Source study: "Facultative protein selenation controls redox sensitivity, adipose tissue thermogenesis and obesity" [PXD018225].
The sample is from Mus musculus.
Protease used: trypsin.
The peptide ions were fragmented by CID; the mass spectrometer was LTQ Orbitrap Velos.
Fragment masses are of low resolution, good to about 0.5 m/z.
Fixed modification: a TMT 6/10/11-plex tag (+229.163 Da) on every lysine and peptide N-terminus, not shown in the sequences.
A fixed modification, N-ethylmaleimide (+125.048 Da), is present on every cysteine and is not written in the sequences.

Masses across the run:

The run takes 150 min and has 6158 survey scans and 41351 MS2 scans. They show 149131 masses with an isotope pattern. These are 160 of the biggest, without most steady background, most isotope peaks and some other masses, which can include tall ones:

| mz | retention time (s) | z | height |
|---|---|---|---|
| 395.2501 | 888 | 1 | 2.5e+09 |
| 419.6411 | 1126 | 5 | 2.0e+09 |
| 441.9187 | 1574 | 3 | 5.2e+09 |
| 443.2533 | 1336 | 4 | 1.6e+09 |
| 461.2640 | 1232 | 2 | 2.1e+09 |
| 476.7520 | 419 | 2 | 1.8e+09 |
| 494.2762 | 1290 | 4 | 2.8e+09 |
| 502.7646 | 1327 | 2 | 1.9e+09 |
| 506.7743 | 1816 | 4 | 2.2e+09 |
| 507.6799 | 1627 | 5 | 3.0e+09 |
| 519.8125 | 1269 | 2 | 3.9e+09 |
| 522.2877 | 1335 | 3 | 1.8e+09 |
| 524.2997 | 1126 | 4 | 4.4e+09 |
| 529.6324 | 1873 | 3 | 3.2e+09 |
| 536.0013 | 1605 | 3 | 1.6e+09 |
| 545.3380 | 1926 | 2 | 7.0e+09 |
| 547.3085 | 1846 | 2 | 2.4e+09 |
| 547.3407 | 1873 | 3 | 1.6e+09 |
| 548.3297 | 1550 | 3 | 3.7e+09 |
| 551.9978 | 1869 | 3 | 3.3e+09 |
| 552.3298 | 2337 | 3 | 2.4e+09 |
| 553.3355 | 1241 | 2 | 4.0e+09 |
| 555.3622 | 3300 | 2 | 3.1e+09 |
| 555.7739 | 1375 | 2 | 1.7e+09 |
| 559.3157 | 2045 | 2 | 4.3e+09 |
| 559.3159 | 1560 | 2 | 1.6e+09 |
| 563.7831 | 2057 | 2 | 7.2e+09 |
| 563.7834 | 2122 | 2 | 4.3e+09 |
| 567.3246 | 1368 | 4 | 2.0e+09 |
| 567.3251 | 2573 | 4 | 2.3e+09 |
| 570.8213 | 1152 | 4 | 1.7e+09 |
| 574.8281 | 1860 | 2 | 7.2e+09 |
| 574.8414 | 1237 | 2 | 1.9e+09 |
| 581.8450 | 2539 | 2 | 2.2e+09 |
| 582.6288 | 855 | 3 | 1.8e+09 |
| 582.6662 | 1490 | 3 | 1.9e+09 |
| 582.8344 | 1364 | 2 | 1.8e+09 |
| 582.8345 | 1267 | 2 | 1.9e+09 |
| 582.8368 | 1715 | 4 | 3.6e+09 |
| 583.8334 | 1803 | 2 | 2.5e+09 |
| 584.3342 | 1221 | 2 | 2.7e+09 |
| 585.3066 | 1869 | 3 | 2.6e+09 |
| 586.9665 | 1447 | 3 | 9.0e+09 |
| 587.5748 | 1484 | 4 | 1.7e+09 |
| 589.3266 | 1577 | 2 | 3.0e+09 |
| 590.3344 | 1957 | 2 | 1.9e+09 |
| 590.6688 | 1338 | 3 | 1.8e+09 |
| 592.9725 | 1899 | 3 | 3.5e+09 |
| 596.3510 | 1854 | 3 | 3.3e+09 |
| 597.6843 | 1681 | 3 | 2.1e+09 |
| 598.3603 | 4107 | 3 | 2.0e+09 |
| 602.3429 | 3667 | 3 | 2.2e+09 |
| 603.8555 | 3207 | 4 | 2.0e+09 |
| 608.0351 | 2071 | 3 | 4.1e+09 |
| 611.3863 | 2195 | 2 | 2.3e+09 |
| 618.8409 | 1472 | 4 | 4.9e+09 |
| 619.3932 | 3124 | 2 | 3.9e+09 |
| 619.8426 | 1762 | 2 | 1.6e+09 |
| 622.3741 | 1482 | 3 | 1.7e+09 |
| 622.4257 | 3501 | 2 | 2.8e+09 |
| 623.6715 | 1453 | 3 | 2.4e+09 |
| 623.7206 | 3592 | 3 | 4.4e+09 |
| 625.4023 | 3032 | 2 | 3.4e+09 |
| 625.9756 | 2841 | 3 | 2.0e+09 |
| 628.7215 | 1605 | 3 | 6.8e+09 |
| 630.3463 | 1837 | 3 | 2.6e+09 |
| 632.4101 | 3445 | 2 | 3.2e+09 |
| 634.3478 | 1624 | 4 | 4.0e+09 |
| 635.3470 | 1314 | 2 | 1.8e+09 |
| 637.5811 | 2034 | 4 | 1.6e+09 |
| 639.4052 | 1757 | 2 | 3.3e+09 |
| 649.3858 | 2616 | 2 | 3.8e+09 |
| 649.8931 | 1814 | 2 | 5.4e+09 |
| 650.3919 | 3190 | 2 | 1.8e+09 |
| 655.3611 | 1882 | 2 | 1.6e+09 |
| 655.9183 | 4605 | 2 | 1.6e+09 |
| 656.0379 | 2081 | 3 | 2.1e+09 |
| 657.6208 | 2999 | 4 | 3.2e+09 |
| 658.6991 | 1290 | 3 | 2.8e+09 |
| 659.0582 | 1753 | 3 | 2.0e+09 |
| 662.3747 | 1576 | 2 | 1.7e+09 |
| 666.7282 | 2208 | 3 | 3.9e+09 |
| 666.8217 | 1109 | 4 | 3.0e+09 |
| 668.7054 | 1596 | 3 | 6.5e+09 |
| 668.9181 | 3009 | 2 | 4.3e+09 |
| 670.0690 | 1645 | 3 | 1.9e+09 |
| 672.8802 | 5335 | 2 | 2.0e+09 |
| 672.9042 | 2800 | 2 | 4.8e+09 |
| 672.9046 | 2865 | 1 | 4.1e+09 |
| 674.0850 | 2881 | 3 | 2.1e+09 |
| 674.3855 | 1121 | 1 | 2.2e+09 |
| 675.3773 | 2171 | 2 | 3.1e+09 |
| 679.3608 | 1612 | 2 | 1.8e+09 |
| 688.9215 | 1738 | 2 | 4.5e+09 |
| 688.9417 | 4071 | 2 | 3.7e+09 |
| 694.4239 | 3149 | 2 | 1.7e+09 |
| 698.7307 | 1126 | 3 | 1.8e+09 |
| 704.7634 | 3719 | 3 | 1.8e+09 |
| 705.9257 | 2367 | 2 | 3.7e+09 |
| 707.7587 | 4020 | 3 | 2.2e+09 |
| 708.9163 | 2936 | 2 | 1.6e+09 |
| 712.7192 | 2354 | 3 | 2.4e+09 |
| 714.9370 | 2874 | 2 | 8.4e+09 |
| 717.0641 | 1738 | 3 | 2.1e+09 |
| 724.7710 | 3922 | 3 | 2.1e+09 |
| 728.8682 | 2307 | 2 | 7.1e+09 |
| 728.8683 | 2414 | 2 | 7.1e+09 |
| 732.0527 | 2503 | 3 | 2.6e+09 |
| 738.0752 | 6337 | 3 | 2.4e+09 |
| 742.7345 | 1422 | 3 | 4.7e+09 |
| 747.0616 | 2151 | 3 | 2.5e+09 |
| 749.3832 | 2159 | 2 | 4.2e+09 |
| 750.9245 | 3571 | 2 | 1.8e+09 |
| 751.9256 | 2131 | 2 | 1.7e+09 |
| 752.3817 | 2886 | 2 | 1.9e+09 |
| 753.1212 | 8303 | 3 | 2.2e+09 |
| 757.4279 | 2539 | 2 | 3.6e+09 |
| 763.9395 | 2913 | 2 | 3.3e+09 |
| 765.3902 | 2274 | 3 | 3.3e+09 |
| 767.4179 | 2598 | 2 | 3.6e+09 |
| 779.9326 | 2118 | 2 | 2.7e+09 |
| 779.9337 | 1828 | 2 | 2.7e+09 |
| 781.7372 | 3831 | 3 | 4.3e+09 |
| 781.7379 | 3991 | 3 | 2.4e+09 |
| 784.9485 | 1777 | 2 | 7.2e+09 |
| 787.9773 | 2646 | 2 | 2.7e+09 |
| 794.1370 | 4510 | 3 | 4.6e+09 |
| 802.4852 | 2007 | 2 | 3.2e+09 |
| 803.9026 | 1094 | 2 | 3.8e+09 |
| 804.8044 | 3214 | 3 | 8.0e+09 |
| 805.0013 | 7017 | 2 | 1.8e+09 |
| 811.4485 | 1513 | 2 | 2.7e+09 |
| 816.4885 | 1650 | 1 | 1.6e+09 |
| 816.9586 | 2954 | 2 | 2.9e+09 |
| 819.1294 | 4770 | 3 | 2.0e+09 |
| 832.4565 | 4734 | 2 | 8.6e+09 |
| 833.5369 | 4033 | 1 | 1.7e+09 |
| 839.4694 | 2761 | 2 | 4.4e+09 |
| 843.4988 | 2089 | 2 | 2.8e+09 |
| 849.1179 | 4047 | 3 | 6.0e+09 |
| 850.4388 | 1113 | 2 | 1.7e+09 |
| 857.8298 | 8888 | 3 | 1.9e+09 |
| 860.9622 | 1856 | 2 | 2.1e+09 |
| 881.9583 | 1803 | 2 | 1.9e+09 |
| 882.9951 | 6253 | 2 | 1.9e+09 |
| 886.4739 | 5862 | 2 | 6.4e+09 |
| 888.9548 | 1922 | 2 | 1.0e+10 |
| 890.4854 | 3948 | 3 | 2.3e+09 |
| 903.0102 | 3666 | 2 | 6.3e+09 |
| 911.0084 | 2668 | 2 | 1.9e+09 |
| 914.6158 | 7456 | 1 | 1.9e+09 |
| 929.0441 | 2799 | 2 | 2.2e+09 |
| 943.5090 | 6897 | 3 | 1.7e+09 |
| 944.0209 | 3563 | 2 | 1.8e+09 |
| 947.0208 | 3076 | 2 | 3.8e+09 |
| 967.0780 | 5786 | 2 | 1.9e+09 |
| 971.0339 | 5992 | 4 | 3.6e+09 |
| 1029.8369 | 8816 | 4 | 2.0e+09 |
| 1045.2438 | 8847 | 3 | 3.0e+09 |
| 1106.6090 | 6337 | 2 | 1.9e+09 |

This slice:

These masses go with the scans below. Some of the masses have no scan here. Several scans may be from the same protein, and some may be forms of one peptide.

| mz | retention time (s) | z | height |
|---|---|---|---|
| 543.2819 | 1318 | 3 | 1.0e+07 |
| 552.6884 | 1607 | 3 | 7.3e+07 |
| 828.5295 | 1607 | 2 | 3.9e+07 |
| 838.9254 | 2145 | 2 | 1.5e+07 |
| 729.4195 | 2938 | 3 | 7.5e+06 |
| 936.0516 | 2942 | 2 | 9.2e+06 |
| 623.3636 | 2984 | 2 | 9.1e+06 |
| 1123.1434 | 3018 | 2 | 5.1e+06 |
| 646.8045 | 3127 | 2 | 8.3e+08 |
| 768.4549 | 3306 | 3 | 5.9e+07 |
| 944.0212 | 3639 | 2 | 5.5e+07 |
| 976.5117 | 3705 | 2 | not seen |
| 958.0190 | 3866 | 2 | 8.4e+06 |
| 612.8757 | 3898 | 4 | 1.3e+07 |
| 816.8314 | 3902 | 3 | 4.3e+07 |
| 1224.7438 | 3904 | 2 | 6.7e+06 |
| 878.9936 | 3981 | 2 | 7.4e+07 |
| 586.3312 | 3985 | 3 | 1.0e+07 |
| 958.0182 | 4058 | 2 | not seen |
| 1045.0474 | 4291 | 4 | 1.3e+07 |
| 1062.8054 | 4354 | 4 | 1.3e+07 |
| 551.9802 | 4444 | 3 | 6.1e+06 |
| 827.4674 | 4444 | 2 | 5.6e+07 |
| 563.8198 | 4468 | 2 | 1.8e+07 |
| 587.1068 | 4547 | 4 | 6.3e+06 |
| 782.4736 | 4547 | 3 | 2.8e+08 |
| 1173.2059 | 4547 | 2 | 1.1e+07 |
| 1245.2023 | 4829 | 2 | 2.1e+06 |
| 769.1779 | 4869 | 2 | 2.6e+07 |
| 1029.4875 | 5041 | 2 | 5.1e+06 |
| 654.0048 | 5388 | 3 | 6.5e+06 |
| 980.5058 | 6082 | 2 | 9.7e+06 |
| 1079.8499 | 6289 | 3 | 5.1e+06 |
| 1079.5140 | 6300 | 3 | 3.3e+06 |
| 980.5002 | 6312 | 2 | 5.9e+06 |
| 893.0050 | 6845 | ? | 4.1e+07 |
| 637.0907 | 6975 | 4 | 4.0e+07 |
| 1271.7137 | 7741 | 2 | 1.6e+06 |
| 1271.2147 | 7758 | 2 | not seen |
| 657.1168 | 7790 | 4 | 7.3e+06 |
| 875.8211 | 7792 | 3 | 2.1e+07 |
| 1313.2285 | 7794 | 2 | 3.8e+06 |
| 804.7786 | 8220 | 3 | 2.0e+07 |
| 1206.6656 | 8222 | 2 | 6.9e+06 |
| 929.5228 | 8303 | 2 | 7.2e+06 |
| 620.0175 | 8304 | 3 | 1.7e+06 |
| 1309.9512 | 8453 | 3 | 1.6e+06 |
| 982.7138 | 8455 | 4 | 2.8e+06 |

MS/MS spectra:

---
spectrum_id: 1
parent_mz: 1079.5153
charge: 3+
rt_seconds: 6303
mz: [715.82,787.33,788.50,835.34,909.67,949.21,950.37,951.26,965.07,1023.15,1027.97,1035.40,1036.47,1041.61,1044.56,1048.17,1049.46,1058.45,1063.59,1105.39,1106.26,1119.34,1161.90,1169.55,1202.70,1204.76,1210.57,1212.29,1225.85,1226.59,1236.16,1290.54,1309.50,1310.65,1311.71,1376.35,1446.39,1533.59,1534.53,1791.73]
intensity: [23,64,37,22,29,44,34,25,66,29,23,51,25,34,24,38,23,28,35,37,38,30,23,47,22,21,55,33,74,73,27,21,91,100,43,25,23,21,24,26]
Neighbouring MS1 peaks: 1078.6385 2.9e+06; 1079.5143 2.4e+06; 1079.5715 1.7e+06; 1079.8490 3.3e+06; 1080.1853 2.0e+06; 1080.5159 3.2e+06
Candidates:
- LCCYDNVQDAWHPLAQLPPEAMSR | 90%
Source protein: Kelch domain-containing protein 7A (Klhdc7a, A2APT9)
Ion assignments:
- 1309.50: y12
- 1225.85: b17++
- 787.33: y7
- 788.50: y7 M+1
- 1105.39: b15++
- 1212.29: y11
- 1023.15: y18++
- 909.67: y16++
- 1534.53: b9 M+1
- 1446.39: y13
- 1533.59: b9
- 1290.54: b7

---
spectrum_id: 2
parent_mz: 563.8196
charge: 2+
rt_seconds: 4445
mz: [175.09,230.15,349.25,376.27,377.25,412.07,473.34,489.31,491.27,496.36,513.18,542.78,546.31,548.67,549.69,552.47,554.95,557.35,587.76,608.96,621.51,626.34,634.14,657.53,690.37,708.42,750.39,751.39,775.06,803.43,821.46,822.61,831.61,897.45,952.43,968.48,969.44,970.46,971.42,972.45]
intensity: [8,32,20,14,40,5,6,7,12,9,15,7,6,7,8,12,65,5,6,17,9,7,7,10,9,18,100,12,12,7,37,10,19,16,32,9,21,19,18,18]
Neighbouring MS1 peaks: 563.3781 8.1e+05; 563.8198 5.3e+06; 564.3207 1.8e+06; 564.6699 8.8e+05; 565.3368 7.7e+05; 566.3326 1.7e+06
Candidates:
- FPFSLMR | 95%
Source protein: Rhomboid domain-containing protein 2 (Rhbdd2, Q8VEK2)
Ion assignments:
- 750.39: y6
- 554.95: prec-H2O++
- 377.25: b1
- 821.46: b5
- 952.43: b6
- 349.25: a1
- 708.42: b4
- 751.39: y6 M+1
- 822.61: b5 M+1
- 621.51: b3
- 690.37: b4-H2O
- 175.09: y1
- 489.31: y4-NH3
- 803.43: b5-H2O

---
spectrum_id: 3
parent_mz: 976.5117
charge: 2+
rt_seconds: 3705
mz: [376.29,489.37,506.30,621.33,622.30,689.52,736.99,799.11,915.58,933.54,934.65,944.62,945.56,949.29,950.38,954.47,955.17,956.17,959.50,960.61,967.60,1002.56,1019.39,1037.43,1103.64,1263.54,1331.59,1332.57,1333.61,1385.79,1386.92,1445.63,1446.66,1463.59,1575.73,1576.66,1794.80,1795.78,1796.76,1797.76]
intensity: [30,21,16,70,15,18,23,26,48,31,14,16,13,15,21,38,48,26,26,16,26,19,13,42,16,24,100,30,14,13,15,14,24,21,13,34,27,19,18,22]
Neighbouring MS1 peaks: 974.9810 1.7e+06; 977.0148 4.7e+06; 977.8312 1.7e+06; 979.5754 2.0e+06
Candidates:
- FEDCTSPETVIK | 99%
Source protein: ATP-dependent RNA helicase DHX8 (Dhx8, A2A4P0)
Ion assignments:
- 1331.59: y9
- 621.33: b3
- 915.58: y6
- 1037.43: b6
- 1576.66: b11
- 1332.57: y9 M+1
- 376.29: y1
- 967.60: prec-H2O++
- 1446.66: y10
- 1263.54: b8
- 950.38: b5
- 1463.59: b10
- 489.37: y2
- 1002.56: y7
- 689.52: y4
- 506.30: b2
- 1103.64: y8
- 622.30: b3 M+1
- 1445.63: b10-H2O
- 1019.39: b6-H2O
- 1575.73: y11

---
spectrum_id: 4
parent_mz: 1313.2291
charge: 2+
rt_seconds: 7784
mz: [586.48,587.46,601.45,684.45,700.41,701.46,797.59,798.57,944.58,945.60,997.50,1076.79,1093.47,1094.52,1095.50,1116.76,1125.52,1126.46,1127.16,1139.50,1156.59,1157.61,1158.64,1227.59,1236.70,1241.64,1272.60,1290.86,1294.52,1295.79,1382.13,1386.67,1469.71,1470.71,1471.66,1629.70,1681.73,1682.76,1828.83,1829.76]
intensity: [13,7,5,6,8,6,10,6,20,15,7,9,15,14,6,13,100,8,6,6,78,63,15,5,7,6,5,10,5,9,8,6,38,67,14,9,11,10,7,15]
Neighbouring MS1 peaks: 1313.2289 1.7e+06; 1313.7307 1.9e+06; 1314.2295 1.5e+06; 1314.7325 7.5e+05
Candidates:
- FPPLISINENDPDLMNPIK | 99%
Source protein: NADH-ubiquinone oxidoreductase chain 5 (Mtnd5, P03921)
Ion assignments:
- 1125.52: y18++
- 1156.59: y8
- 1157.61: y8 M+1
- 1469.71: b11
- 944.58: y6
- 945.60: y6 M+1
- 586.48: y3
- 1681.73: b13
- 1682.76: b13 M+1
- 797.59: b5
- 1076.79: y17++
- 700.41: y4
- 997.50: b7
- 1828.83: y14
- 684.45: b4
- 798.57: b5 M+1
- 1139.50: y8-NH3

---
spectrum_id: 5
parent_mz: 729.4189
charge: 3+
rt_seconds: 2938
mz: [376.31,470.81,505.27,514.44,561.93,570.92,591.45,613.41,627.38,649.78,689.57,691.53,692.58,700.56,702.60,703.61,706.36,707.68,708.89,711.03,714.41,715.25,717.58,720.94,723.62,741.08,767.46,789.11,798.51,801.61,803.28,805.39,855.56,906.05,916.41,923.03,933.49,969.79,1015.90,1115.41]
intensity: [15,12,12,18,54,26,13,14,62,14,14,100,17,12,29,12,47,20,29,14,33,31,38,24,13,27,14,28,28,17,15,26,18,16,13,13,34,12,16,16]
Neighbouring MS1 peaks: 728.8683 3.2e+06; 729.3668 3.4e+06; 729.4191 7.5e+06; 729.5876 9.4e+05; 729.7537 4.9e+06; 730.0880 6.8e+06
Candidates:
- INAAHGFSLIQVDNTK | 99%
Source protein: Target of rapamycin complex 2 subunit MAPKAP1 (Mapkap1, Q8BKH7)
Ion assignments:
- 691.53: b11++
- 627.38: b10++
- 561.93: b9-H2O++
- 706.36: y4
- 933.49: y6
- 798.51: b13++
- 741.08: b12++
- 805.39: y5
- 570.92: b9++
- 855.56: b14++
- 514.44: b8++
- 906.05: b15++
- 376.31: y1
- 591.45: y3
- 916.41: y6-NH3
- 723.62: prec-H2O+++
- 470.81: b7++
- 505.27: b8-H2O++

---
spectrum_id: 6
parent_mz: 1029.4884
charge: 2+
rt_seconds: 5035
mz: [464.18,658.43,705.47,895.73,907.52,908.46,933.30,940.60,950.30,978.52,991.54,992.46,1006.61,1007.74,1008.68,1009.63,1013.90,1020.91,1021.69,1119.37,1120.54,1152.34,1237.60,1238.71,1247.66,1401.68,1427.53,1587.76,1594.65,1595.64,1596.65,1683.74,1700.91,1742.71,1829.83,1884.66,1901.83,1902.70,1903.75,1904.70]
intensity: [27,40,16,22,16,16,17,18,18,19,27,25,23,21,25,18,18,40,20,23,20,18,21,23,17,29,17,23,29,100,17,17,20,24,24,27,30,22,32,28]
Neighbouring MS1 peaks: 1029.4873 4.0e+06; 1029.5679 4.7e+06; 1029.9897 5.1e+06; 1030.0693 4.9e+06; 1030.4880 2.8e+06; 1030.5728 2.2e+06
Candidates:
- SFPAFQAFCETQGDR | 90%
Source protein: Exosome complex component 10 (Exosc10, P56960)
Ion assignments:
- 1020.91: prec-H2O++
- 1594.65: y13
- 464.18: b2
- 978.52: b7
- 933.30: y7
- 1683.74: a12
- 705.47: y6
- 907.52: b6

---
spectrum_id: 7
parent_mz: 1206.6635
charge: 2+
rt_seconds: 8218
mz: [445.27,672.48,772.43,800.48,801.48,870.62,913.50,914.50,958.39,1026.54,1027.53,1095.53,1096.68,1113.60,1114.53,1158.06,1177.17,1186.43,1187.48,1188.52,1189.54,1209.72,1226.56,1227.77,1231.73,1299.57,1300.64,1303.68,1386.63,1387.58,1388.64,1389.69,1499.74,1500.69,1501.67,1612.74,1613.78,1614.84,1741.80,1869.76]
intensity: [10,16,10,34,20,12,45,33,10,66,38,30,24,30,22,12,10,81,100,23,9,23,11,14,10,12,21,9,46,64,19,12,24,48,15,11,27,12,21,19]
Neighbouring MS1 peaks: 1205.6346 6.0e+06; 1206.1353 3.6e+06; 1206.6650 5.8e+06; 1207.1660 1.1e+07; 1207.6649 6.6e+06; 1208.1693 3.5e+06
Candidates:
- SQVQQLISLPMWMGLQPAR | 99%
Source protein: RNA helicase aquarius (Aqr, Q8CFQ3)
Ion assignments:
- 1186.43: y10
- 1026.54: b7
- 1386.63: y12
- 913.50: b6
- 1027.53: b7 M+1
- 800.48: b5
- 914.50: b6 M+1
- 1095.53: b8-H2O
- 1113.60: b8
- 1096.68: b8-H2O M+1
- 1499.74: y13
- 1209.72: b9-NH3
- 1114.53: b8 M+1
- 801.48: b5 M+1
- 672.48: b4
- 1299.57: y11
- 1612.74: y14
- 1226.56: b9
- 445.27: b2
- 772.43: y7 or a5
- 958.39: y8

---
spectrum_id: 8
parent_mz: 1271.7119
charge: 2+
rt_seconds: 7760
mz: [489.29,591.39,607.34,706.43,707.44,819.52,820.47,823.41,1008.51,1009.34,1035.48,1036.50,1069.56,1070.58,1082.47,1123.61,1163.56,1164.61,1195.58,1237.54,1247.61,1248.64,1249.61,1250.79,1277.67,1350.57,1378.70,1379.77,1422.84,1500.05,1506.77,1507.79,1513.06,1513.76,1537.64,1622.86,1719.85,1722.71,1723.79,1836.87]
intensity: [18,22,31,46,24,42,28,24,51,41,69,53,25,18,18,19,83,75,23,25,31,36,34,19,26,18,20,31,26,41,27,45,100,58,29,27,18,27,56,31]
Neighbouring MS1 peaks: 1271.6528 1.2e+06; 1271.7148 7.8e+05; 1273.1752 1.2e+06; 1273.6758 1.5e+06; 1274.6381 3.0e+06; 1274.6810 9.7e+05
Candidates:
- DVYVITDQ(deam)IPVFVTMSQK | 85%
- DVYVITDQIPVFVTMSQK with an M+1 precursor | 5%
The extra dalton could be deamidation or an isotope peak.
Source protein: Transmembrane glycoprotein NMB (Gpnmb, Q99P91)
Ion assignments, assuming the first:
- 1035.48: b7
- 1723.79: y13
- 1036.50: b7 M+1
- 706.43: b4
- 1507.79: y11
- 819.52: b5
- 1248.64: y9-NH3
- 1249.61: y9-NH3 M+1
- 607.34: b3
- 1836.87: y14
- 820.47: b5 M+1
- 1622.86: y12
- 1277.67: b9
- 1069.56: y7
- 823.41: y5
- 707.44: b4 M+1
- 591.39: y3
- 1378.70: y10
- 1719.85: b13
- 1070.58: y7 M+1

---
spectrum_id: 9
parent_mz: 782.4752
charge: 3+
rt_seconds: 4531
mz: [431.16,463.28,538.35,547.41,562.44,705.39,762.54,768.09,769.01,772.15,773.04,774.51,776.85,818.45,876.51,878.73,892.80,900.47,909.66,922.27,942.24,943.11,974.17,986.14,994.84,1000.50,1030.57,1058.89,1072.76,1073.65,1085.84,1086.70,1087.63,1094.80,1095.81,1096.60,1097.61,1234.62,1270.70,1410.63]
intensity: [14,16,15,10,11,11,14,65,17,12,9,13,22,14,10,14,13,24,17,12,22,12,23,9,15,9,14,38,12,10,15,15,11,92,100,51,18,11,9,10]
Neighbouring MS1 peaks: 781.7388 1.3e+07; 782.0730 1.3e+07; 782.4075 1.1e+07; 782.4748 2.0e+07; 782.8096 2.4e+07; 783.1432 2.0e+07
Candidates:
- GLFSAITRPTPVNSLVSK | 99%
Source protein: E3 UFM1-protein ligase 1 (Ufl1, Q8CCJ3)
Ion assignments:
- 900.47: y15++
- 776.85: prec-H2O+++
- 942.24: b16++
- 463.28: y2
- 538.35: b8++
- 762.54: y5
- 1030.57: y17++
- 818.45: b6
- 892.80: b15++
- 1072.76: y8
- 705.39: b5
- 562.44: y3
- 547.41: b3
- 876.51: y6
- 1073.65: y8 M+1
- 1270.70: y10

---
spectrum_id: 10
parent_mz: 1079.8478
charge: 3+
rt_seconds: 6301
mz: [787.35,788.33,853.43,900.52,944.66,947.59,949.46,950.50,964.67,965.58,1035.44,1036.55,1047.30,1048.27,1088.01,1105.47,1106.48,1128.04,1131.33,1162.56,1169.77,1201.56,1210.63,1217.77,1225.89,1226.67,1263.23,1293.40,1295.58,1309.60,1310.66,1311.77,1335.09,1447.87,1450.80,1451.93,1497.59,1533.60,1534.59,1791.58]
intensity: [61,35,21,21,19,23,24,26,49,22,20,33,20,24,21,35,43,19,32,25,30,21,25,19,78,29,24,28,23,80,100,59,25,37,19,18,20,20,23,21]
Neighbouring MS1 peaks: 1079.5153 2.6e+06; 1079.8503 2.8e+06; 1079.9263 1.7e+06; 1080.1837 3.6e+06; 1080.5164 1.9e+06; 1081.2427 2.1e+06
Candidates:
- LCCYDNVQDAWHPLAQLPPEAMSR with an M+1 precursor | 40%
- LCCYDN(deam)VQDAWHPLAQLPPEAMSR | 15%
- LCCYDNVQ(deam)DAWHPLAQLPPEAMSR | 15%
- LCCYDNVQDAWHPLAQ(deam)LPPEAMSR | 5%
Source protein: Kelch domain-containing protein 7A (Klhdc7a, A2APT9), if the peptide is right
Ion assignments, assuming the first:
- 1309.60: y12
- 1225.89: b17++
- 787.35: y7
- 964.67: b12++
- 1447.87: y23++
- 788.33: y7 M+1
- 1105.47: b15++
- 1210.63: y21-H2O++
- 1534.59: b9 M+1
- 900.52: y8
- 1533.60: b9

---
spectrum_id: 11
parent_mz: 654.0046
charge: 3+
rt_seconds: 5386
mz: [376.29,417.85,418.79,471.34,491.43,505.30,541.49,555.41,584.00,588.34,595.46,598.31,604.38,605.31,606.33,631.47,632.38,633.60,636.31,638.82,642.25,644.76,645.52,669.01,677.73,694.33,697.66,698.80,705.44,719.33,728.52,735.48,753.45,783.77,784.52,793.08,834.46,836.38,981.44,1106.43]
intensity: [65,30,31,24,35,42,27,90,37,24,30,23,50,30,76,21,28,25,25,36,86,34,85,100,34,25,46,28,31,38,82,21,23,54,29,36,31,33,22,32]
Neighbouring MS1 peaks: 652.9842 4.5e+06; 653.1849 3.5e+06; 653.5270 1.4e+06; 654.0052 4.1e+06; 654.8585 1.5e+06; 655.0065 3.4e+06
Candidates:
- WCEYGLTFTEK | 99%
Source protein: Non-selective voltage-gated ion channel VDAC2 (Vdac2, Q60930)
Ion assignments:
- 669.01: b8-H2O++
- 728.52: b9++
- 606.33: y3
- 376.29: y1
- 604.38: b7++
- 505.30: y2
- 719.33: b9-H2O++
- 793.08: b10++
- 677.73: b8++
- 1106.43: b6
- 595.46: b7-H2O++
- 588.34: y3-H2O
- 753.45: y4
- 735.48: y4-H2O

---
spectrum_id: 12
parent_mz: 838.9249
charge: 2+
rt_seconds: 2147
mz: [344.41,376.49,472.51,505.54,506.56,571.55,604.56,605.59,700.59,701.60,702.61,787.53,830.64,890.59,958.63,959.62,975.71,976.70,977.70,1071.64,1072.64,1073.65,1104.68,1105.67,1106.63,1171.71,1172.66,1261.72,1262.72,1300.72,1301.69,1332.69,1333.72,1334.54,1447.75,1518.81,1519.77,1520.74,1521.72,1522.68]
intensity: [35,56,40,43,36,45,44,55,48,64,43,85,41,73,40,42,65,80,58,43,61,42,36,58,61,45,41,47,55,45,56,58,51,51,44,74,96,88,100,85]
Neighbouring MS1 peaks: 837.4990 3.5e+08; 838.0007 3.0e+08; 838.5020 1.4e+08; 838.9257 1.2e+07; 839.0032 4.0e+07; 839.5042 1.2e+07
Candidates:
- LCTDVTESEVAR | 90%
Source protein: Mitochondrial-processing peptidase subunit beta (Pmpcb, Q9CXT8)
Ion assignments:
- 787.53: b4
- 890.59: y8
- 1106.63: y10
- 1332.69: b9
- 1333.72: b9 M+1
- 571.55: b2

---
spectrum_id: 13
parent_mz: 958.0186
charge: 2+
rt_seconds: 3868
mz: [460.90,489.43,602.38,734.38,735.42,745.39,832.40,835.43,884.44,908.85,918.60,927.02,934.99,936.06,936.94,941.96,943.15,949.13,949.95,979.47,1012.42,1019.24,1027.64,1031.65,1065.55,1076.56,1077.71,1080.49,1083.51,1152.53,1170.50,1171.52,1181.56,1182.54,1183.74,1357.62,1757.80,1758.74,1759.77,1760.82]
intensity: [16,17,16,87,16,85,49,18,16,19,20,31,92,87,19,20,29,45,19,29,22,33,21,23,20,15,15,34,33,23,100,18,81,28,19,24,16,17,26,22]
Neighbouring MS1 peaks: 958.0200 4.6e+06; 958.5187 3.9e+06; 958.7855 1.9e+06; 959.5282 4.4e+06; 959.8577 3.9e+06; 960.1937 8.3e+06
Candidates:
- LT(fo)FDTTFSPNTGK | 35%
Source protein: Non-selective voltage-gated ion channel VDAC2 (Vdac2, Q60930), if the peptide is right
Ion assignments:
- 1170.50: b8
- 734.38: b4
- 745.39: y5
- 1181.56: y9
- 832.40: y6
- 949.13: prec-H2O++
- 1080.49: y8
- 1083.51: b7
- 979.47: y7
- 1182.54: y9 M+1
- 1152.53: b8-H2O
- 1065.55: b7-H2O
- 1171.52: b8 M+1
- 835.43: b5
- 735.42: b4 M+1

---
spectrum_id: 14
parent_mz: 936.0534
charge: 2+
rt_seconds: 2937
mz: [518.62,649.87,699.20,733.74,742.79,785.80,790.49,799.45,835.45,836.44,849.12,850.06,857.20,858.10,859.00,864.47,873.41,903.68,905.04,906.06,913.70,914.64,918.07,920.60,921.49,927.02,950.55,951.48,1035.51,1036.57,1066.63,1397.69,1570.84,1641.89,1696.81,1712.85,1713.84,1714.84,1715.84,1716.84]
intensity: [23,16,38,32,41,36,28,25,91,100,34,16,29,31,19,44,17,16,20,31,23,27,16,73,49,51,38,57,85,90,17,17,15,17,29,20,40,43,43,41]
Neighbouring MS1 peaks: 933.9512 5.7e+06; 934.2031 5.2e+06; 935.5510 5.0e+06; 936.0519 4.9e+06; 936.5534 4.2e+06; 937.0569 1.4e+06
Candidates:
- AFKDDYVVSLVR with an M+1 precursor | 99%
Source protein: Large ribosomal subunit protein mL39 (Mrpl39, Q9JKF7)
Ion assignments:
- 835.45: y7
- 1035.51: b5
- 920.60: b4
- 921.49: b4 M+1
- 699.20: b8++
- 950.55: y8
- 785.80: y11++
- 903.68: b4-NH3

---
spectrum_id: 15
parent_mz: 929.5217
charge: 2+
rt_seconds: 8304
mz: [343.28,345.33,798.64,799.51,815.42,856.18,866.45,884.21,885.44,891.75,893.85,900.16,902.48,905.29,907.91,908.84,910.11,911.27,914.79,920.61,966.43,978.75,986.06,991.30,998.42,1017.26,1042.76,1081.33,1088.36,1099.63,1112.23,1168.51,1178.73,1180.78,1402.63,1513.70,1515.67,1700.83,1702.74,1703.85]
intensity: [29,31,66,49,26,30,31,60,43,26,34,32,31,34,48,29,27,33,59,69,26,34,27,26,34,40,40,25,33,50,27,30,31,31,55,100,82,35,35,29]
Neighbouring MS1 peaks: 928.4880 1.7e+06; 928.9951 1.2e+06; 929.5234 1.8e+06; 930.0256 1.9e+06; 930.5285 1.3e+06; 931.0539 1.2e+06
Candidates:
- LLCNSLTSVLDAVR | 99%
Source protein: Gem (Nuclear organelle) associated protein 4 (Gemin4, Q6P6L6)
Ion assignments:
- 1513.70: b11
- 1515.67: y13
- 920.61: prec-H2O++
- 1402.63: y12
- 1099.63: b7
- 998.42: b6
- 345.33: y3
- 1168.51: b8-H2O
- 343.28: b1
- 1081.33: b7-H2O

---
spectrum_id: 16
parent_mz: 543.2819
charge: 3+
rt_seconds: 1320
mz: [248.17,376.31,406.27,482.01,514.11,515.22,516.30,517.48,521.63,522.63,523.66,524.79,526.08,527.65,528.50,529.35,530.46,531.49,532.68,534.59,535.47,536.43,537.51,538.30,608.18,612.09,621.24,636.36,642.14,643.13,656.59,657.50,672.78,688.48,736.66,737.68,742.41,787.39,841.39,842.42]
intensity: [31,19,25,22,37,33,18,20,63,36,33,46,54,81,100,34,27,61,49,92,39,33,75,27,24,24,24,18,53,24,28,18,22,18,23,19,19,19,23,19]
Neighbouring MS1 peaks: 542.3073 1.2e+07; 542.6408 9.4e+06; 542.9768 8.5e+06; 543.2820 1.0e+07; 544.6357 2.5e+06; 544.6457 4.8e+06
Candidates:
- GQVCVMIHSGSR | 90%
Source protein: RNA-splicing ligase RtcB homolog (Rtcb, Q99LF4)
Ion assignments:
- 534.59: b7-H2O++
- 537.51: prec-H2O+++
- 656.59: y6
- 406.27: y4
- 612.09: b8++
- 841.39: b5
- 742.41: b4
- 787.39: y7

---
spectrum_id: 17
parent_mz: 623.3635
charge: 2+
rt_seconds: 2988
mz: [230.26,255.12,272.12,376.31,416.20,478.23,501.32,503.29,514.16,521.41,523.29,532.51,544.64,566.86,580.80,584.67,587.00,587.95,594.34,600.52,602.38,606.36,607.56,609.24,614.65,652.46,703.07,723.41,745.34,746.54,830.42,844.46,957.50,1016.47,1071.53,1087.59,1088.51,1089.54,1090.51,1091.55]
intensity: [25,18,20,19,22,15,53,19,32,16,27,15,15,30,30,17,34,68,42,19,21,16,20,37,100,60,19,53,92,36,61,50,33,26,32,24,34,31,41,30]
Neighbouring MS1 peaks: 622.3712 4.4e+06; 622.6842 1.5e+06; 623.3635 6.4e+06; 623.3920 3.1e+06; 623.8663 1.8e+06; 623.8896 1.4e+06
Candidates:
- WSLEVLNR | 99%
Source protein: Rab-like protein 3 (Rabl3, Q9D4V7)
Ion assignments:
- 614.65: prec-H2O++
- 745.34: b4
- 830.42: y7
- 501.32: y4
- 844.46: b5
- 957.50: b6
- 1071.53: b7
- 416.20: b1
- 272.12: y2-NH3
- 503.29: b2

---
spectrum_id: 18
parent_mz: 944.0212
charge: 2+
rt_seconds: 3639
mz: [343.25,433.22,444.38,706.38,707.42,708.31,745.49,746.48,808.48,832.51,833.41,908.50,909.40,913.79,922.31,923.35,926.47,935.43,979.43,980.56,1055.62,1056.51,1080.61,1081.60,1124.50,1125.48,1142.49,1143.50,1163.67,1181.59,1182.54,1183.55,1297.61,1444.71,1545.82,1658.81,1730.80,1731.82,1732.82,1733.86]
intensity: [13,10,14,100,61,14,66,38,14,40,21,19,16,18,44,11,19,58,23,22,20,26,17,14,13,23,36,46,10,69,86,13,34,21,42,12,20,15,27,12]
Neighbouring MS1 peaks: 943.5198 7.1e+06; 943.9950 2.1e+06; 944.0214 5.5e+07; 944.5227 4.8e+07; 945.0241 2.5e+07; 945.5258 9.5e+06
Candidates:
- LTFDTTFSPNTGK | 99%
Source protein: Non-selective voltage-gated ion channel VDAC2 (Vdac2, Q60930)
Ion assignments:
- 706.38: b4
- 1181.59: y9
- 745.49: y5
- 935.43: prec-H2O++
- 832.51: y6
- 746.48: y5 M+1
- 1142.49: b8
- 979.43: y7
- 833.41: y6 M+1
- 1055.62: b7
- 908.50: b6
- 1080.61: y8
- 1081.60: y8 M+1
- 444.38: b2
- 343.25: b1
- 1124.50: b8-H2O
- 1163.67: y9-H2O
- 433.22: y2

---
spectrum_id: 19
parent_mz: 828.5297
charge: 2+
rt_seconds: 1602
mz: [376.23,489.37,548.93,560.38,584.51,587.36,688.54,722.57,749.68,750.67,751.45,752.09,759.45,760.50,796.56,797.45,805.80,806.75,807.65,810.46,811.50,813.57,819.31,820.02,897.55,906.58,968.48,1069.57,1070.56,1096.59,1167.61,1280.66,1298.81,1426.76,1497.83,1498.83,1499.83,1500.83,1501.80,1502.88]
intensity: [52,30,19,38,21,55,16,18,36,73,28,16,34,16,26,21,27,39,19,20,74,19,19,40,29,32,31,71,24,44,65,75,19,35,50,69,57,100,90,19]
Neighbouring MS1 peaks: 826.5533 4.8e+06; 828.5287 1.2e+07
Candidates:
- KYFAQALK | 99%
Source protein: ER membrane protein complex subunit 2 (Emc2, Q9CRD2)
Ion assignments:
- 1280.66: b7
- 1069.57: y7
- 1167.61: b6
- 587.36: b1
- 376.23: y1
- 1096.59: b5
- 560.38: y3
- 759.45: y5
- 906.58: y6
- 968.48: b4
- 489.37: y2
- 897.55: b3
- 1070.56: y7 M+1
- 584.51: b6++
- 548.93: b5++
- 819.31: prec-H2O++
- 722.57: a2
- 688.54: y4
- 760.50: y5 M+1

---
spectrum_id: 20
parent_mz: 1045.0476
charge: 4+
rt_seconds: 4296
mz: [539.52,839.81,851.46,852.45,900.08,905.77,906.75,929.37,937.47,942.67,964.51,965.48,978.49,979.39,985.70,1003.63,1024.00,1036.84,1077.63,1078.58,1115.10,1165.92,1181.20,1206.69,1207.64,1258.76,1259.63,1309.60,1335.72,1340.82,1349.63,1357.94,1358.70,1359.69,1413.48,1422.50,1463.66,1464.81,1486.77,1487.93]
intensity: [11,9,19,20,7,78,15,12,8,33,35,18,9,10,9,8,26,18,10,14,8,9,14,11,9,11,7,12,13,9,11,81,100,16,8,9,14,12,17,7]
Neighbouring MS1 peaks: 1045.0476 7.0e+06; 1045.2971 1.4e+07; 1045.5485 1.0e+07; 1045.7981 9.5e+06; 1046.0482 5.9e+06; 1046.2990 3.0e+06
Candidates:
- YEDTLLLEEQPTGENEMVIMRPGNKYEYK | 99%
Source protein: a variant or close relative of Thioredoxin-interacting protein (Txnip, Q8BG60)
Ion assignments:
- 1357.94: y19++
- 905.77: y19+++
- 964.51: b6
- 851.46: b5
- 965.48: b6 M+1
- 1181.20: y26+++
- 1463.66: b10
- 1335.72: b9
- 1309.60: y18++
- 1464.81: b10 M+1
- 1206.69: b8
- 1258.76: y17++
- 539.52: b7++ or y2
- 1077.63: b7
- 978.49: y12++
- 839.81: y17+++
- 1207.64: b8 M+1
- 1165.92: y15++
- 1413.48: y20-NH3++

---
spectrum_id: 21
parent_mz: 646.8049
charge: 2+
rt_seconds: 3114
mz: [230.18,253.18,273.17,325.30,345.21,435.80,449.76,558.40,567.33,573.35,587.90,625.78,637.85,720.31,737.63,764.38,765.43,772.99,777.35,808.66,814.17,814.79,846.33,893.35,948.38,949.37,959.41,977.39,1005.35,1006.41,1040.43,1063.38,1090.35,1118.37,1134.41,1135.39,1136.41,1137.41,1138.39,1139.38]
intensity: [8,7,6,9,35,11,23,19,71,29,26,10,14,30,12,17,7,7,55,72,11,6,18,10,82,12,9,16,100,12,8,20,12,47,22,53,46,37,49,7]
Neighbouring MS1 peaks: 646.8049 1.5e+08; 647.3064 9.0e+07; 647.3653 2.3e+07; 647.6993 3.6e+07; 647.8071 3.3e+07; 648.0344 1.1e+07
Candidates:
- DCFGCLR | 99%
Source protein: Barrier-to-autointegration factor (Banf1, O54962)
Ion assignments:
- 1005.35: b5
- 948.38: y6
- 777.35: b4
- 1118.37: b6
- 345.21: b1
- 720.31: b3 or y5
- 573.35: y4 or b2
- 977.39: a5
- 637.85: prec-H2O++
- 949.37: y6 M+1
- 1006.41: b5 M+1

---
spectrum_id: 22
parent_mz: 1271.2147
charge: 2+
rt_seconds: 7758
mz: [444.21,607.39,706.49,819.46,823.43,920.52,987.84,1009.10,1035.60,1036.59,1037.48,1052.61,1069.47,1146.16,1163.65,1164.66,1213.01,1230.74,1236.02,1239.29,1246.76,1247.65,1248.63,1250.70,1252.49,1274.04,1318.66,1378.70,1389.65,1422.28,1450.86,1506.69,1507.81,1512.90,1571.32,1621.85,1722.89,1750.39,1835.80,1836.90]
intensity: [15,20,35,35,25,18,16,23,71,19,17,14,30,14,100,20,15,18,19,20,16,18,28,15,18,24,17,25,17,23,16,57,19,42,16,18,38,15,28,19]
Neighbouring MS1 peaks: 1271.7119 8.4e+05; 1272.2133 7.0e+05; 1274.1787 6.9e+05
Compared with scan 8, the neutral mass is about 0.99 Da lighter. Shared peaks include scan 8's b3, b4, b5, b7, y5, y7 and y10.
Candidates:
- DVYVITDQIPVFVTMSQK | 99%
Source protein: Transmembrane glycoprotein NMB (Gpnmb, Q99P91)
Ion assignments:
- 1163.65: b8
- 1035.60: b7
- 1506.69: y11
- 1722.89: y13
- 819.46: b5
- 706.49: b4
- 1069.47: y7
- 1248.63: y9-NH3 or a9
- 1835.80: y14
- 823.43: y5
- 1378.70: y10
- 1164.66: b8 M+1
- 607.39: b3
- 1836.90: y14 M+1
- 1036.59: b7 M+1
- 1507.81: y11 M+1
- 920.52: b6
- 1247.65: y9-H2O
- 1621.85: y12
- 444.21: b2
- 1052.61: y7-NH3

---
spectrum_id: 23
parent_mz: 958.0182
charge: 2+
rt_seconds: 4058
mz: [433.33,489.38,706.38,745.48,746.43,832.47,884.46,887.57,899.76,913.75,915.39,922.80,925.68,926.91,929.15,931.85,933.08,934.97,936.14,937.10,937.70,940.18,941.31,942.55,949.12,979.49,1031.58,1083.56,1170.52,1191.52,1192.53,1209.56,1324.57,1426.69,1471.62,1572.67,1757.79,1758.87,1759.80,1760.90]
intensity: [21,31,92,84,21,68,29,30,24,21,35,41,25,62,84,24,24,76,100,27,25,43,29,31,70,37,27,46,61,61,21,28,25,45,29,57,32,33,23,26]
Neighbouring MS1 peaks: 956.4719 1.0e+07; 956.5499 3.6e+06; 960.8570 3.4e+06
Candidates:
- LTFDT(fo)TFSPNTGK | 45%
- LTFDTT(fo)FSPNTGK | 45%
Same sequence; the site is what is uncertain.
Source protein: Non-selective voltage-gated ion channel VDAC2 (Vdac2, Q60930)
Ion assignments, assuming the first:
- 706.38: b4
- 745.48: y5
- 949.12: prec-H2O++
- 832.47: y6
- 1170.52: b8
- 1572.67: y12
- 1083.56: b7
- 979.49: y7
- 1471.62: y11
- 1209.56: y9
- 1324.57: y10
- 433.33: y2
- 746.43: y5 M+1

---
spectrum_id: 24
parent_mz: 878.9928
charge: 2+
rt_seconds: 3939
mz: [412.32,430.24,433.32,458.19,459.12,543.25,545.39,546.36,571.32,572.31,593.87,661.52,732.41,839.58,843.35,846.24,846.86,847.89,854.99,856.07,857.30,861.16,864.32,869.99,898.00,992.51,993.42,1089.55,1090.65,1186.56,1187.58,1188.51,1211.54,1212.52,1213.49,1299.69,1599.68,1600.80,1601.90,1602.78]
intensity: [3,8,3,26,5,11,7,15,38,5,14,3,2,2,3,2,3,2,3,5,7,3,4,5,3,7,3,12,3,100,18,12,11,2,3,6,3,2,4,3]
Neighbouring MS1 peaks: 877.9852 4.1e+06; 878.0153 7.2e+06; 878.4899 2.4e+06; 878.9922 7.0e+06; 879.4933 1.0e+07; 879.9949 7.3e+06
Candidates:
- CIPPPYADLGK | 99%
Source protein: Non-selective voltage-gated ion channel VDAC2 (Vdac2, Q60930)
Ion assignments:
- 1186.56: y9
- 571.32: b2
- 458.19: b1
- 1187.58: y9 M+1
- 546.36: y3
- 593.87: y9++
- 1089.55: y8
- 543.25: a2
- 1211.54: b8
- 430.24: a1
- 992.51: y7
- 545.39: y8++
- 1299.69: y10
- 869.99: prec-H2O++
- 572.31: b2 M+1
- 459.12: b1 M+1
- 1090.65: y8 M+1
- 661.52: y4
- 993.42: y7 M+1
- 433.32: y2
- 1212.52: b8 M+1
- 732.41: y5

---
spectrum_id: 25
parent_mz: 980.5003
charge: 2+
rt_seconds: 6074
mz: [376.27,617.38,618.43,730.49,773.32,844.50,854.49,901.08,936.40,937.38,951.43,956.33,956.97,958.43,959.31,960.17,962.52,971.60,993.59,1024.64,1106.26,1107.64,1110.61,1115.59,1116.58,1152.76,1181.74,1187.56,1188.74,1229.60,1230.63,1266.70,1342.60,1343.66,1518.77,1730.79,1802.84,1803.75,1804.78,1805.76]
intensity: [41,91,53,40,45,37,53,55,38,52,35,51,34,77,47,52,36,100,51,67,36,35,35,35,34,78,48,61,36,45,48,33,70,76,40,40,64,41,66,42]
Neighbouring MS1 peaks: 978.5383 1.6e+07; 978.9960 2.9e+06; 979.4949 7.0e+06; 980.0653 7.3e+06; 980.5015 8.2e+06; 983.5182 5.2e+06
Candidates:
- WCEYGLTFTEK | 99%
Source protein: Non-selective voltage-gated ion channel VDAC2 (Vdac2, Q60930)
Ion assignments:
- 971.60: prec-H2O++
- 1024.64: y7
- 1187.56: y8
- 854.49: y5
- 773.32: b3
- 376.27: y1
- 936.40: b4
- 1188.74: y8 M+1

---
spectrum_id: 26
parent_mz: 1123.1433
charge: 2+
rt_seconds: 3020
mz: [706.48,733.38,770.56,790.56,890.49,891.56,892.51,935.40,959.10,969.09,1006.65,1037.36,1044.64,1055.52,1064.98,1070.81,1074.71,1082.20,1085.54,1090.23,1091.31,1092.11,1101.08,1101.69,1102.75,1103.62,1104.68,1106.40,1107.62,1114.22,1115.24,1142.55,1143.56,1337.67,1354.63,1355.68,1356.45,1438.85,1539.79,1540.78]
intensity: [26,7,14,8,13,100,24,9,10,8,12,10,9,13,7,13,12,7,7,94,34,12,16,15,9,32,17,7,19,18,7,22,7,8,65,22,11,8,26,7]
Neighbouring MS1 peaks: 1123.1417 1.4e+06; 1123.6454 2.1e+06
Compared with scan 18, this peptide measures about 358.24 Da heavier. Shared peaks include that scan's b4, b7 and b8. Shifted by that mass: that scan's y5 to 1103.62 (y6 here), y7 to 1337.67 (y8 here), y8 to 1438.85 (y9 here), y9 to 1539.79 (y10 here).
Candidates:
- LTFDTTFSPN(deam)TGKK | 99%
Source protein: Non-selective voltage-gated ion channel VDAC2 (Vdac2, Q60930)
Ion assignments:
- 891.56: y4
- 1354.63: b10
- 1103.62: y6
- 1539.79: y10
- 706.48: b4
- 892.51: y4 M+1
- 1355.68: b10 M+1
- 1142.55: b8
- 1114.22: prec-H2O++
- 1104.68: y6 M+1
- 770.56: y10++
- 1055.52: b7
- 890.49: b6-H2O
- 1006.65: y5
- 790.56: y3
- 1337.67: y8
- 1438.85: y9
- 1085.54: y6-H2O
- 1143.56: b8 M+1
- 733.38: y2
- 1540.78: y10 M+1

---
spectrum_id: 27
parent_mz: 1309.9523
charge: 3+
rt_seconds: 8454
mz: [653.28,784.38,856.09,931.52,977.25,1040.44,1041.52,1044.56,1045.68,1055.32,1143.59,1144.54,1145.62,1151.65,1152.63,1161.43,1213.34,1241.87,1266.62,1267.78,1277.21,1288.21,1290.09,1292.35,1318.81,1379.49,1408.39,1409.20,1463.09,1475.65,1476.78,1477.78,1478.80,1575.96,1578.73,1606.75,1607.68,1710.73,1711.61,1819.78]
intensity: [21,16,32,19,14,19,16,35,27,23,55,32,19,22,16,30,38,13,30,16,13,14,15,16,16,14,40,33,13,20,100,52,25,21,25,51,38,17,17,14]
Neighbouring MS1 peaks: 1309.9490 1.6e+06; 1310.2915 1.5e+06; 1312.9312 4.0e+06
Candidates:
- TSSEMSWIDLNIPDTPEAPPCYMDIIPEDHR with an M+1 precursor | 85%
Source protein: Thioredoxin-interacting protein (Txnip, Q8BG60)
Ion assignments:
- 1476.78: b11-NH3
- 1477.78: b11-NH3 M+1
- 1606.75: b12
- 1607.68: b12 M+1
- 856.09: y13++
- 1266.62: b9
- 1161.43: y19++
- 1578.73: a12
- 1055.32: y17++
- 1151.65: b8
- 653.28: y5
- 1475.65: b11-H2O
- 1711.61: y13 M+1
- 1710.73: y13
- 1152.63: b8 M+1
- 1267.78: b9 M+1
- 1379.49: b10 or y23-H2O++

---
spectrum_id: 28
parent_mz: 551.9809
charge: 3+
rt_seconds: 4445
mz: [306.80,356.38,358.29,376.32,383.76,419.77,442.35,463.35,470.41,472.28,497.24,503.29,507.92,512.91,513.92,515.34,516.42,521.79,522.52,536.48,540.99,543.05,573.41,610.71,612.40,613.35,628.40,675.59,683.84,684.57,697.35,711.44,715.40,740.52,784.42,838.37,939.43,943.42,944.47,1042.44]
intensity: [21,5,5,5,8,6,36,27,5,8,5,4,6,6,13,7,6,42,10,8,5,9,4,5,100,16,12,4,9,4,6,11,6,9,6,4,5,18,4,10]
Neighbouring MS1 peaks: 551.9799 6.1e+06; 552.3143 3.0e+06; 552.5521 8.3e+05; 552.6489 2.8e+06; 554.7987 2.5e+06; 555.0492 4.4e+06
Candidates:
- TPSISCVPNLIR | 99%
Source protein: Polyamine-transporting ATPase 13A3 (Atp13a3, Q5XF89)
Ion assignments:
- 612.40: y5
- 521.79: b7++
- 463.35: b6-H2O++
- 306.80: y5++
- 943.42: b6
- 613.35: y5 M+1
- 513.92: y8++
- 628.40: b4
- 711.44: y6
- 1042.44: b7
- 740.52: b11++
- 683.84: b10++
- 472.28: b6++
- 715.40: b5
- 512.91: b7-H2O++
- 697.35: b5-H2O
- 356.38: y6++
- 939.43: y7
- 470.41: y7++
- 944.47: b6 M+1

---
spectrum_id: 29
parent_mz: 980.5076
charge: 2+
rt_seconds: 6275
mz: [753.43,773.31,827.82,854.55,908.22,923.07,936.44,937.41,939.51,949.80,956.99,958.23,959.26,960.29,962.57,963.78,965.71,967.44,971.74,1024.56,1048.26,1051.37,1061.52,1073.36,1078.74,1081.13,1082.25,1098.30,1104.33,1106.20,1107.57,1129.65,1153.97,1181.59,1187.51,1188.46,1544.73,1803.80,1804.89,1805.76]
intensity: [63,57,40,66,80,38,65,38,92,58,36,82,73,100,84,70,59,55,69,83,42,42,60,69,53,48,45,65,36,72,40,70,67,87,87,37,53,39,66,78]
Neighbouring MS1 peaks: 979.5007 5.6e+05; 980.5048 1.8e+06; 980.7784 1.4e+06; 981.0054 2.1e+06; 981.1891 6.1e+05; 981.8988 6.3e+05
Same precursor as scan 25, but 3 min later. Recurring here: scan 25's b3, b4, y5, y7 and y8.
Candidates:
- WCEYGLTFTEK | 99%
Source protein: Non-selective voltage-gated ion channel VDAC2 (Vdac2, Q60930)
Ion assignments:
- 1187.51: y8
- 1024.56: y7
- 971.74: prec-H2O++
- 854.55: y5
- 936.44: b4
- 753.43: y4
- 773.31: b3
- 967.44: y6
- 1544.73: y10
- 937.41: b4 M+1
- 1188.46: y8 M+1

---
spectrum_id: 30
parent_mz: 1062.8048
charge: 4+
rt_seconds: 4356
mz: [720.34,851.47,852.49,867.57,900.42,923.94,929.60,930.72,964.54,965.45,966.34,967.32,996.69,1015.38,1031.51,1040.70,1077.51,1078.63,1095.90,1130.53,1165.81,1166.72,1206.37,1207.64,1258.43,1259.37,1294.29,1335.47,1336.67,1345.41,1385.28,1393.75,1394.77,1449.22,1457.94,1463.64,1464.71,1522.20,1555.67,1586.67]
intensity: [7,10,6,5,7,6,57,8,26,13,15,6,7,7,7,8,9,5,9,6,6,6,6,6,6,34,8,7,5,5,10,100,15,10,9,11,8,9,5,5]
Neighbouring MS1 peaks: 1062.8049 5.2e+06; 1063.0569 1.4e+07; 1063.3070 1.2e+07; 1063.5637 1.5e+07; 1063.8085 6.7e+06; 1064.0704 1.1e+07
Candidates:
- YEDTLLLEEQPTAGENEMVIMRPGNKYEYK | 90%
Source protein: Thioredoxin-interacting protein (Txnip, Q8BG60)
Ion assignments:
- 964.54: b6
- 965.45: b6 M+1
- 1463.64: b10
- 851.47: b5
- 1077.51: b7
- 1095.90: y24+++
- 1464.71: b10 M+1
- 1294.29: y18++
- 720.34: b4-H2O
- 1165.81: y15++
- 1206.37: b8
- 852.49: b5 M+1
- 1258.43: y17++
- 1078.63: b7 M+1

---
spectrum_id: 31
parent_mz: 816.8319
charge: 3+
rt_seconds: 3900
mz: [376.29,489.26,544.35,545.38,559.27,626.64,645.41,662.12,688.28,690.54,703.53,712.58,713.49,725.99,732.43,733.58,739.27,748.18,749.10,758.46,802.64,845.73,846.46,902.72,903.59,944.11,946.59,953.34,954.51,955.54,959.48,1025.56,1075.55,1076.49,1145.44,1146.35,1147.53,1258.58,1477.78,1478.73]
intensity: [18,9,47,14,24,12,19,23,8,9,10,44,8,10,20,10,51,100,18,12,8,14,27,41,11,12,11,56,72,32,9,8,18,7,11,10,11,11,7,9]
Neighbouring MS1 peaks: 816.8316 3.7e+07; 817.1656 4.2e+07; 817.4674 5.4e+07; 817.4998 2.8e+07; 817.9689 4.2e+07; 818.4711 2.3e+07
Candidates:
- IREVILRESVAPTEHLK | 90%
Source protein: Dynein axonemal heavy chain 7 (Dnah7a, E9Q0T8)
Ion assignments:
- 748.18: y11++ or b11++
- 953.34: y6
- 739.27: b11-H2O++ or y11-H2O++
- 712.58: b10++
- 376.29: y1
- 489.26: y2
- 1478.73: y11-NH3 or b11-NH3

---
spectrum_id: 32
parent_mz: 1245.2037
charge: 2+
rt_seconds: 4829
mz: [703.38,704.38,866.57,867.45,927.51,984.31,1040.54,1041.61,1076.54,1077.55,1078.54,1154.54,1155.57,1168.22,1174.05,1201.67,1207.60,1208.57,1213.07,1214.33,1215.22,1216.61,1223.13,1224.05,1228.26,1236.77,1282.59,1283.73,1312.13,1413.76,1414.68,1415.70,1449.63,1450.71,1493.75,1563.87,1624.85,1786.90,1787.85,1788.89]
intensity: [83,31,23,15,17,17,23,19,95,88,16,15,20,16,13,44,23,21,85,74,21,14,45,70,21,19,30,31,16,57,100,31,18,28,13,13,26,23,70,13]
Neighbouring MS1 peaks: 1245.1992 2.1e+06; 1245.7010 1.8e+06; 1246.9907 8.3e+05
Candidates:
- ISQIQQLNQMPLYPTEK | 90%
Source protein: RNA helicase aquarius (Aqr, Q8CFQ3)
Ion assignments:
- 1076.54: y7
- 703.38: y4
- 1413.76: b10
- 704.38: y4 M+1
- 1282.59: b9
- 1207.60: y8
- 1040.54: b7
- 866.57: y5
- 1786.90: b13
- 1208.57: y8 M+1
- 1041.61: b7 M+1
- 1449.63: y10
- 927.51: b6
- 867.45: y5 M+1
- 1154.54: b8
- 1493.75: b11-NH3

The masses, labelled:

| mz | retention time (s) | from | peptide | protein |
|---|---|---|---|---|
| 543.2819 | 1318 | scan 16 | GQVCVMIHSGSR | Rtcb |
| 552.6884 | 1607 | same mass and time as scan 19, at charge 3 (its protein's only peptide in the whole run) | KYFAQALK | Emc2 (rests on one peptide) |
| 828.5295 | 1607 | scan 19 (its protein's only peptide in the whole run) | KYFAQALK | Emc2 (rests on one peptide) |
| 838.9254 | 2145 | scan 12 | LCTDVTESEVAR | Pmpcb |
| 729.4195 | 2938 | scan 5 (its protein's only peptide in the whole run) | INAAHGFSLIQVDNTK | Mapkap1 (rests on one peptide) |
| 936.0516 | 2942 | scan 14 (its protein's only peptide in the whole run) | AFKDDYVVSLVR with an M+1 precursor | Mrpl39 (rests on one peptide) |
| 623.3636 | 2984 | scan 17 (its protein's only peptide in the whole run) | WSLEVLNR | Rabl3 (rests on one peptide) |
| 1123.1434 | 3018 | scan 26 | LTFDTTFSPN(deam)TGKK | Vdac2 |
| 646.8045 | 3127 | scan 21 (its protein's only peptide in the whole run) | DCFGCLR | Banf1 (rests on one peptide) |
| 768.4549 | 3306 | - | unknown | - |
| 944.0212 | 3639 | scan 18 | LTFDTTFSPNTGK | Vdac2 |
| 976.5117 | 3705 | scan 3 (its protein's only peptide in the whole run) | FEDCTSPETVIK | Dhx8 (rests on one peptide) |
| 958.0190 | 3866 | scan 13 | LT(fo)FDTTFSPNTGK (only a guess) | Vdac2, if the peptide is right |
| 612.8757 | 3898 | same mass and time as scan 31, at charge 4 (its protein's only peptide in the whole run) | IREVILRESVAPTEHLK | Dnah7a (rests on one peptide) |
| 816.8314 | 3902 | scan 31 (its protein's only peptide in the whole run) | IREVILRESVAPTEHLK | Dnah7a (rests on one peptide) |
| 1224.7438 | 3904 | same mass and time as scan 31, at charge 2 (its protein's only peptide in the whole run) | IREVILRESVAPTEHLK | Dnah7a (rests on one peptide) |
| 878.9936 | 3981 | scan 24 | CIPPPYADLGK | Vdac2 |
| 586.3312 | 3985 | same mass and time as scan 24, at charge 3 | CIPPPYADLGK | Vdac2 |
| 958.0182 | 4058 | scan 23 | LTFDT(fo)TFSPNTGK (site uncertain) | Vdac2 |
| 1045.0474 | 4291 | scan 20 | YEDTLLLEEQPTGENEMVIMRPGNKYEYK | a variant or close relative of Txnip |
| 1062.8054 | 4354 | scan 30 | YEDTLLLEEQPTAGENEMVIMRPGNKYEYK | Txnip |
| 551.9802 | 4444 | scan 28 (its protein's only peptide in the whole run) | TPSISCVPNLIR | Atp13a3 (rests on one peptide) |
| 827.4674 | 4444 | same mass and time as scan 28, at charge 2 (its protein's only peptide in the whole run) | TPSISCVPNLIR | Atp13a3 (rests on one peptide) |
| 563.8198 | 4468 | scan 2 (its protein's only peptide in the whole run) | FPFSLMR | Rhbdd2 (rests on one peptide) |
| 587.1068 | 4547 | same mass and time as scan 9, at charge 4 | GLFSAITRPTPVNSLVSK | Ufl1 |
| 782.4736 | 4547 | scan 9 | GLFSAITRPTPVNSLVSK | Ufl1 |
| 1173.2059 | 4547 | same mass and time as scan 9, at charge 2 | GLFSAITRPTPVNSLVSK | Ufl1 |
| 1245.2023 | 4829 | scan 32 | ISQIQQLNQMPLYPTEK | Aqr |
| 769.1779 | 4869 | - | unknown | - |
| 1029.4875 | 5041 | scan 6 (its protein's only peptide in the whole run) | SFPAFQAFCETQGDR | Exosc10 (rests on one peptide) |
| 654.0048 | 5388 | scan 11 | WCEYGLTFTEK | Vdac2 |
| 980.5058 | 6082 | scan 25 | WCEYGLTFTEK | Vdac2 |
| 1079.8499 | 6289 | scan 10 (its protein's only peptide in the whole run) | LCCYDNVQDAWHPLAQLPPEAMSR with an M+1 precursor (only a guess) | Klhdc7a, if the peptide is right (rests on one peptide) |
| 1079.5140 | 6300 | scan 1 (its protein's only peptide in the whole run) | LCCYDNVQDAWHPLAQLPPEAMSR | Klhdc7a (rests on one peptide) |
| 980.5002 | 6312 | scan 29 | WCEYGLTFTEK | Vdac2 |
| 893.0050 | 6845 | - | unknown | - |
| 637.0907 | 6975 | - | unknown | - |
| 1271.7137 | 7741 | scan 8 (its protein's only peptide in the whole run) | DVYVITDQ(deam)IPVFVTMSQK | Gpnmb (rests on one peptide) |
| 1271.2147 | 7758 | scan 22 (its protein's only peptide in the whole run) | DVYVITDQIPVFVTMSQK | Gpnmb (rests on one peptide) |
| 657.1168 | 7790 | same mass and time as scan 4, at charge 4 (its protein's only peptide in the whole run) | FPPLISINENDPDLMNPIK | Mtnd5 (rests on one peptide) |
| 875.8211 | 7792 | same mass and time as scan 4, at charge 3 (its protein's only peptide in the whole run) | FPPLISINENDPDLMNPIK | Mtnd5 (rests on one peptide) |
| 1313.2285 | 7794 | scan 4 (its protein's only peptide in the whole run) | FPPLISINENDPDLMNPIK | Mtnd5 (rests on one peptide) |
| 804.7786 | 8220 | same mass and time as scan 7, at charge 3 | SQVQQLISLPMWMGLQPAR | Aqr |
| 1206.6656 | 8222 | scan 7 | SQVQQLISLPMWMGLQPAR | Aqr |
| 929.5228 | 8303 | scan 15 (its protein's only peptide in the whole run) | LLCNSLTSVLDAVR | Gemin4 (rests on one peptide) |
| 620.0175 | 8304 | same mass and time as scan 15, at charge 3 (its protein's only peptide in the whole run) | LLCNSLTSVLDAVR | Gemin4 (rests on one peptide) |
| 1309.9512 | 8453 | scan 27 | TSSEMSWIDLNIPDTPEAPPCYMDIIPEDHR with an M+1 precursor | Txnip |
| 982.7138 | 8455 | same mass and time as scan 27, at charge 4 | TSSEMSWIDLNIPDTPEAPPCYMDIIPEDHR with an M+1 precursor | Txnip |

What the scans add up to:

- Scans 7 and 32: 2 peptides of RNA helicase aquarius (Aqr, Q8CFQ3). These scans cover residues 164-182 and 415-431 of its 1481 residues.
- Scans 11, 18, 23, 24, 25, 26 and 29: 4 peptides of Non-selective voltage-gated ion channel VDAC2 (Vdac2, Q60930). These scans cover residues 14-24, 76-86 and 109-122 of its 295 residues. Scan 13 may belong here too.
- Scans 20, 27 and 30: 3 peptides of Thioredoxin-interacting protein (Txnip, Q8BG60) or of its close relatives.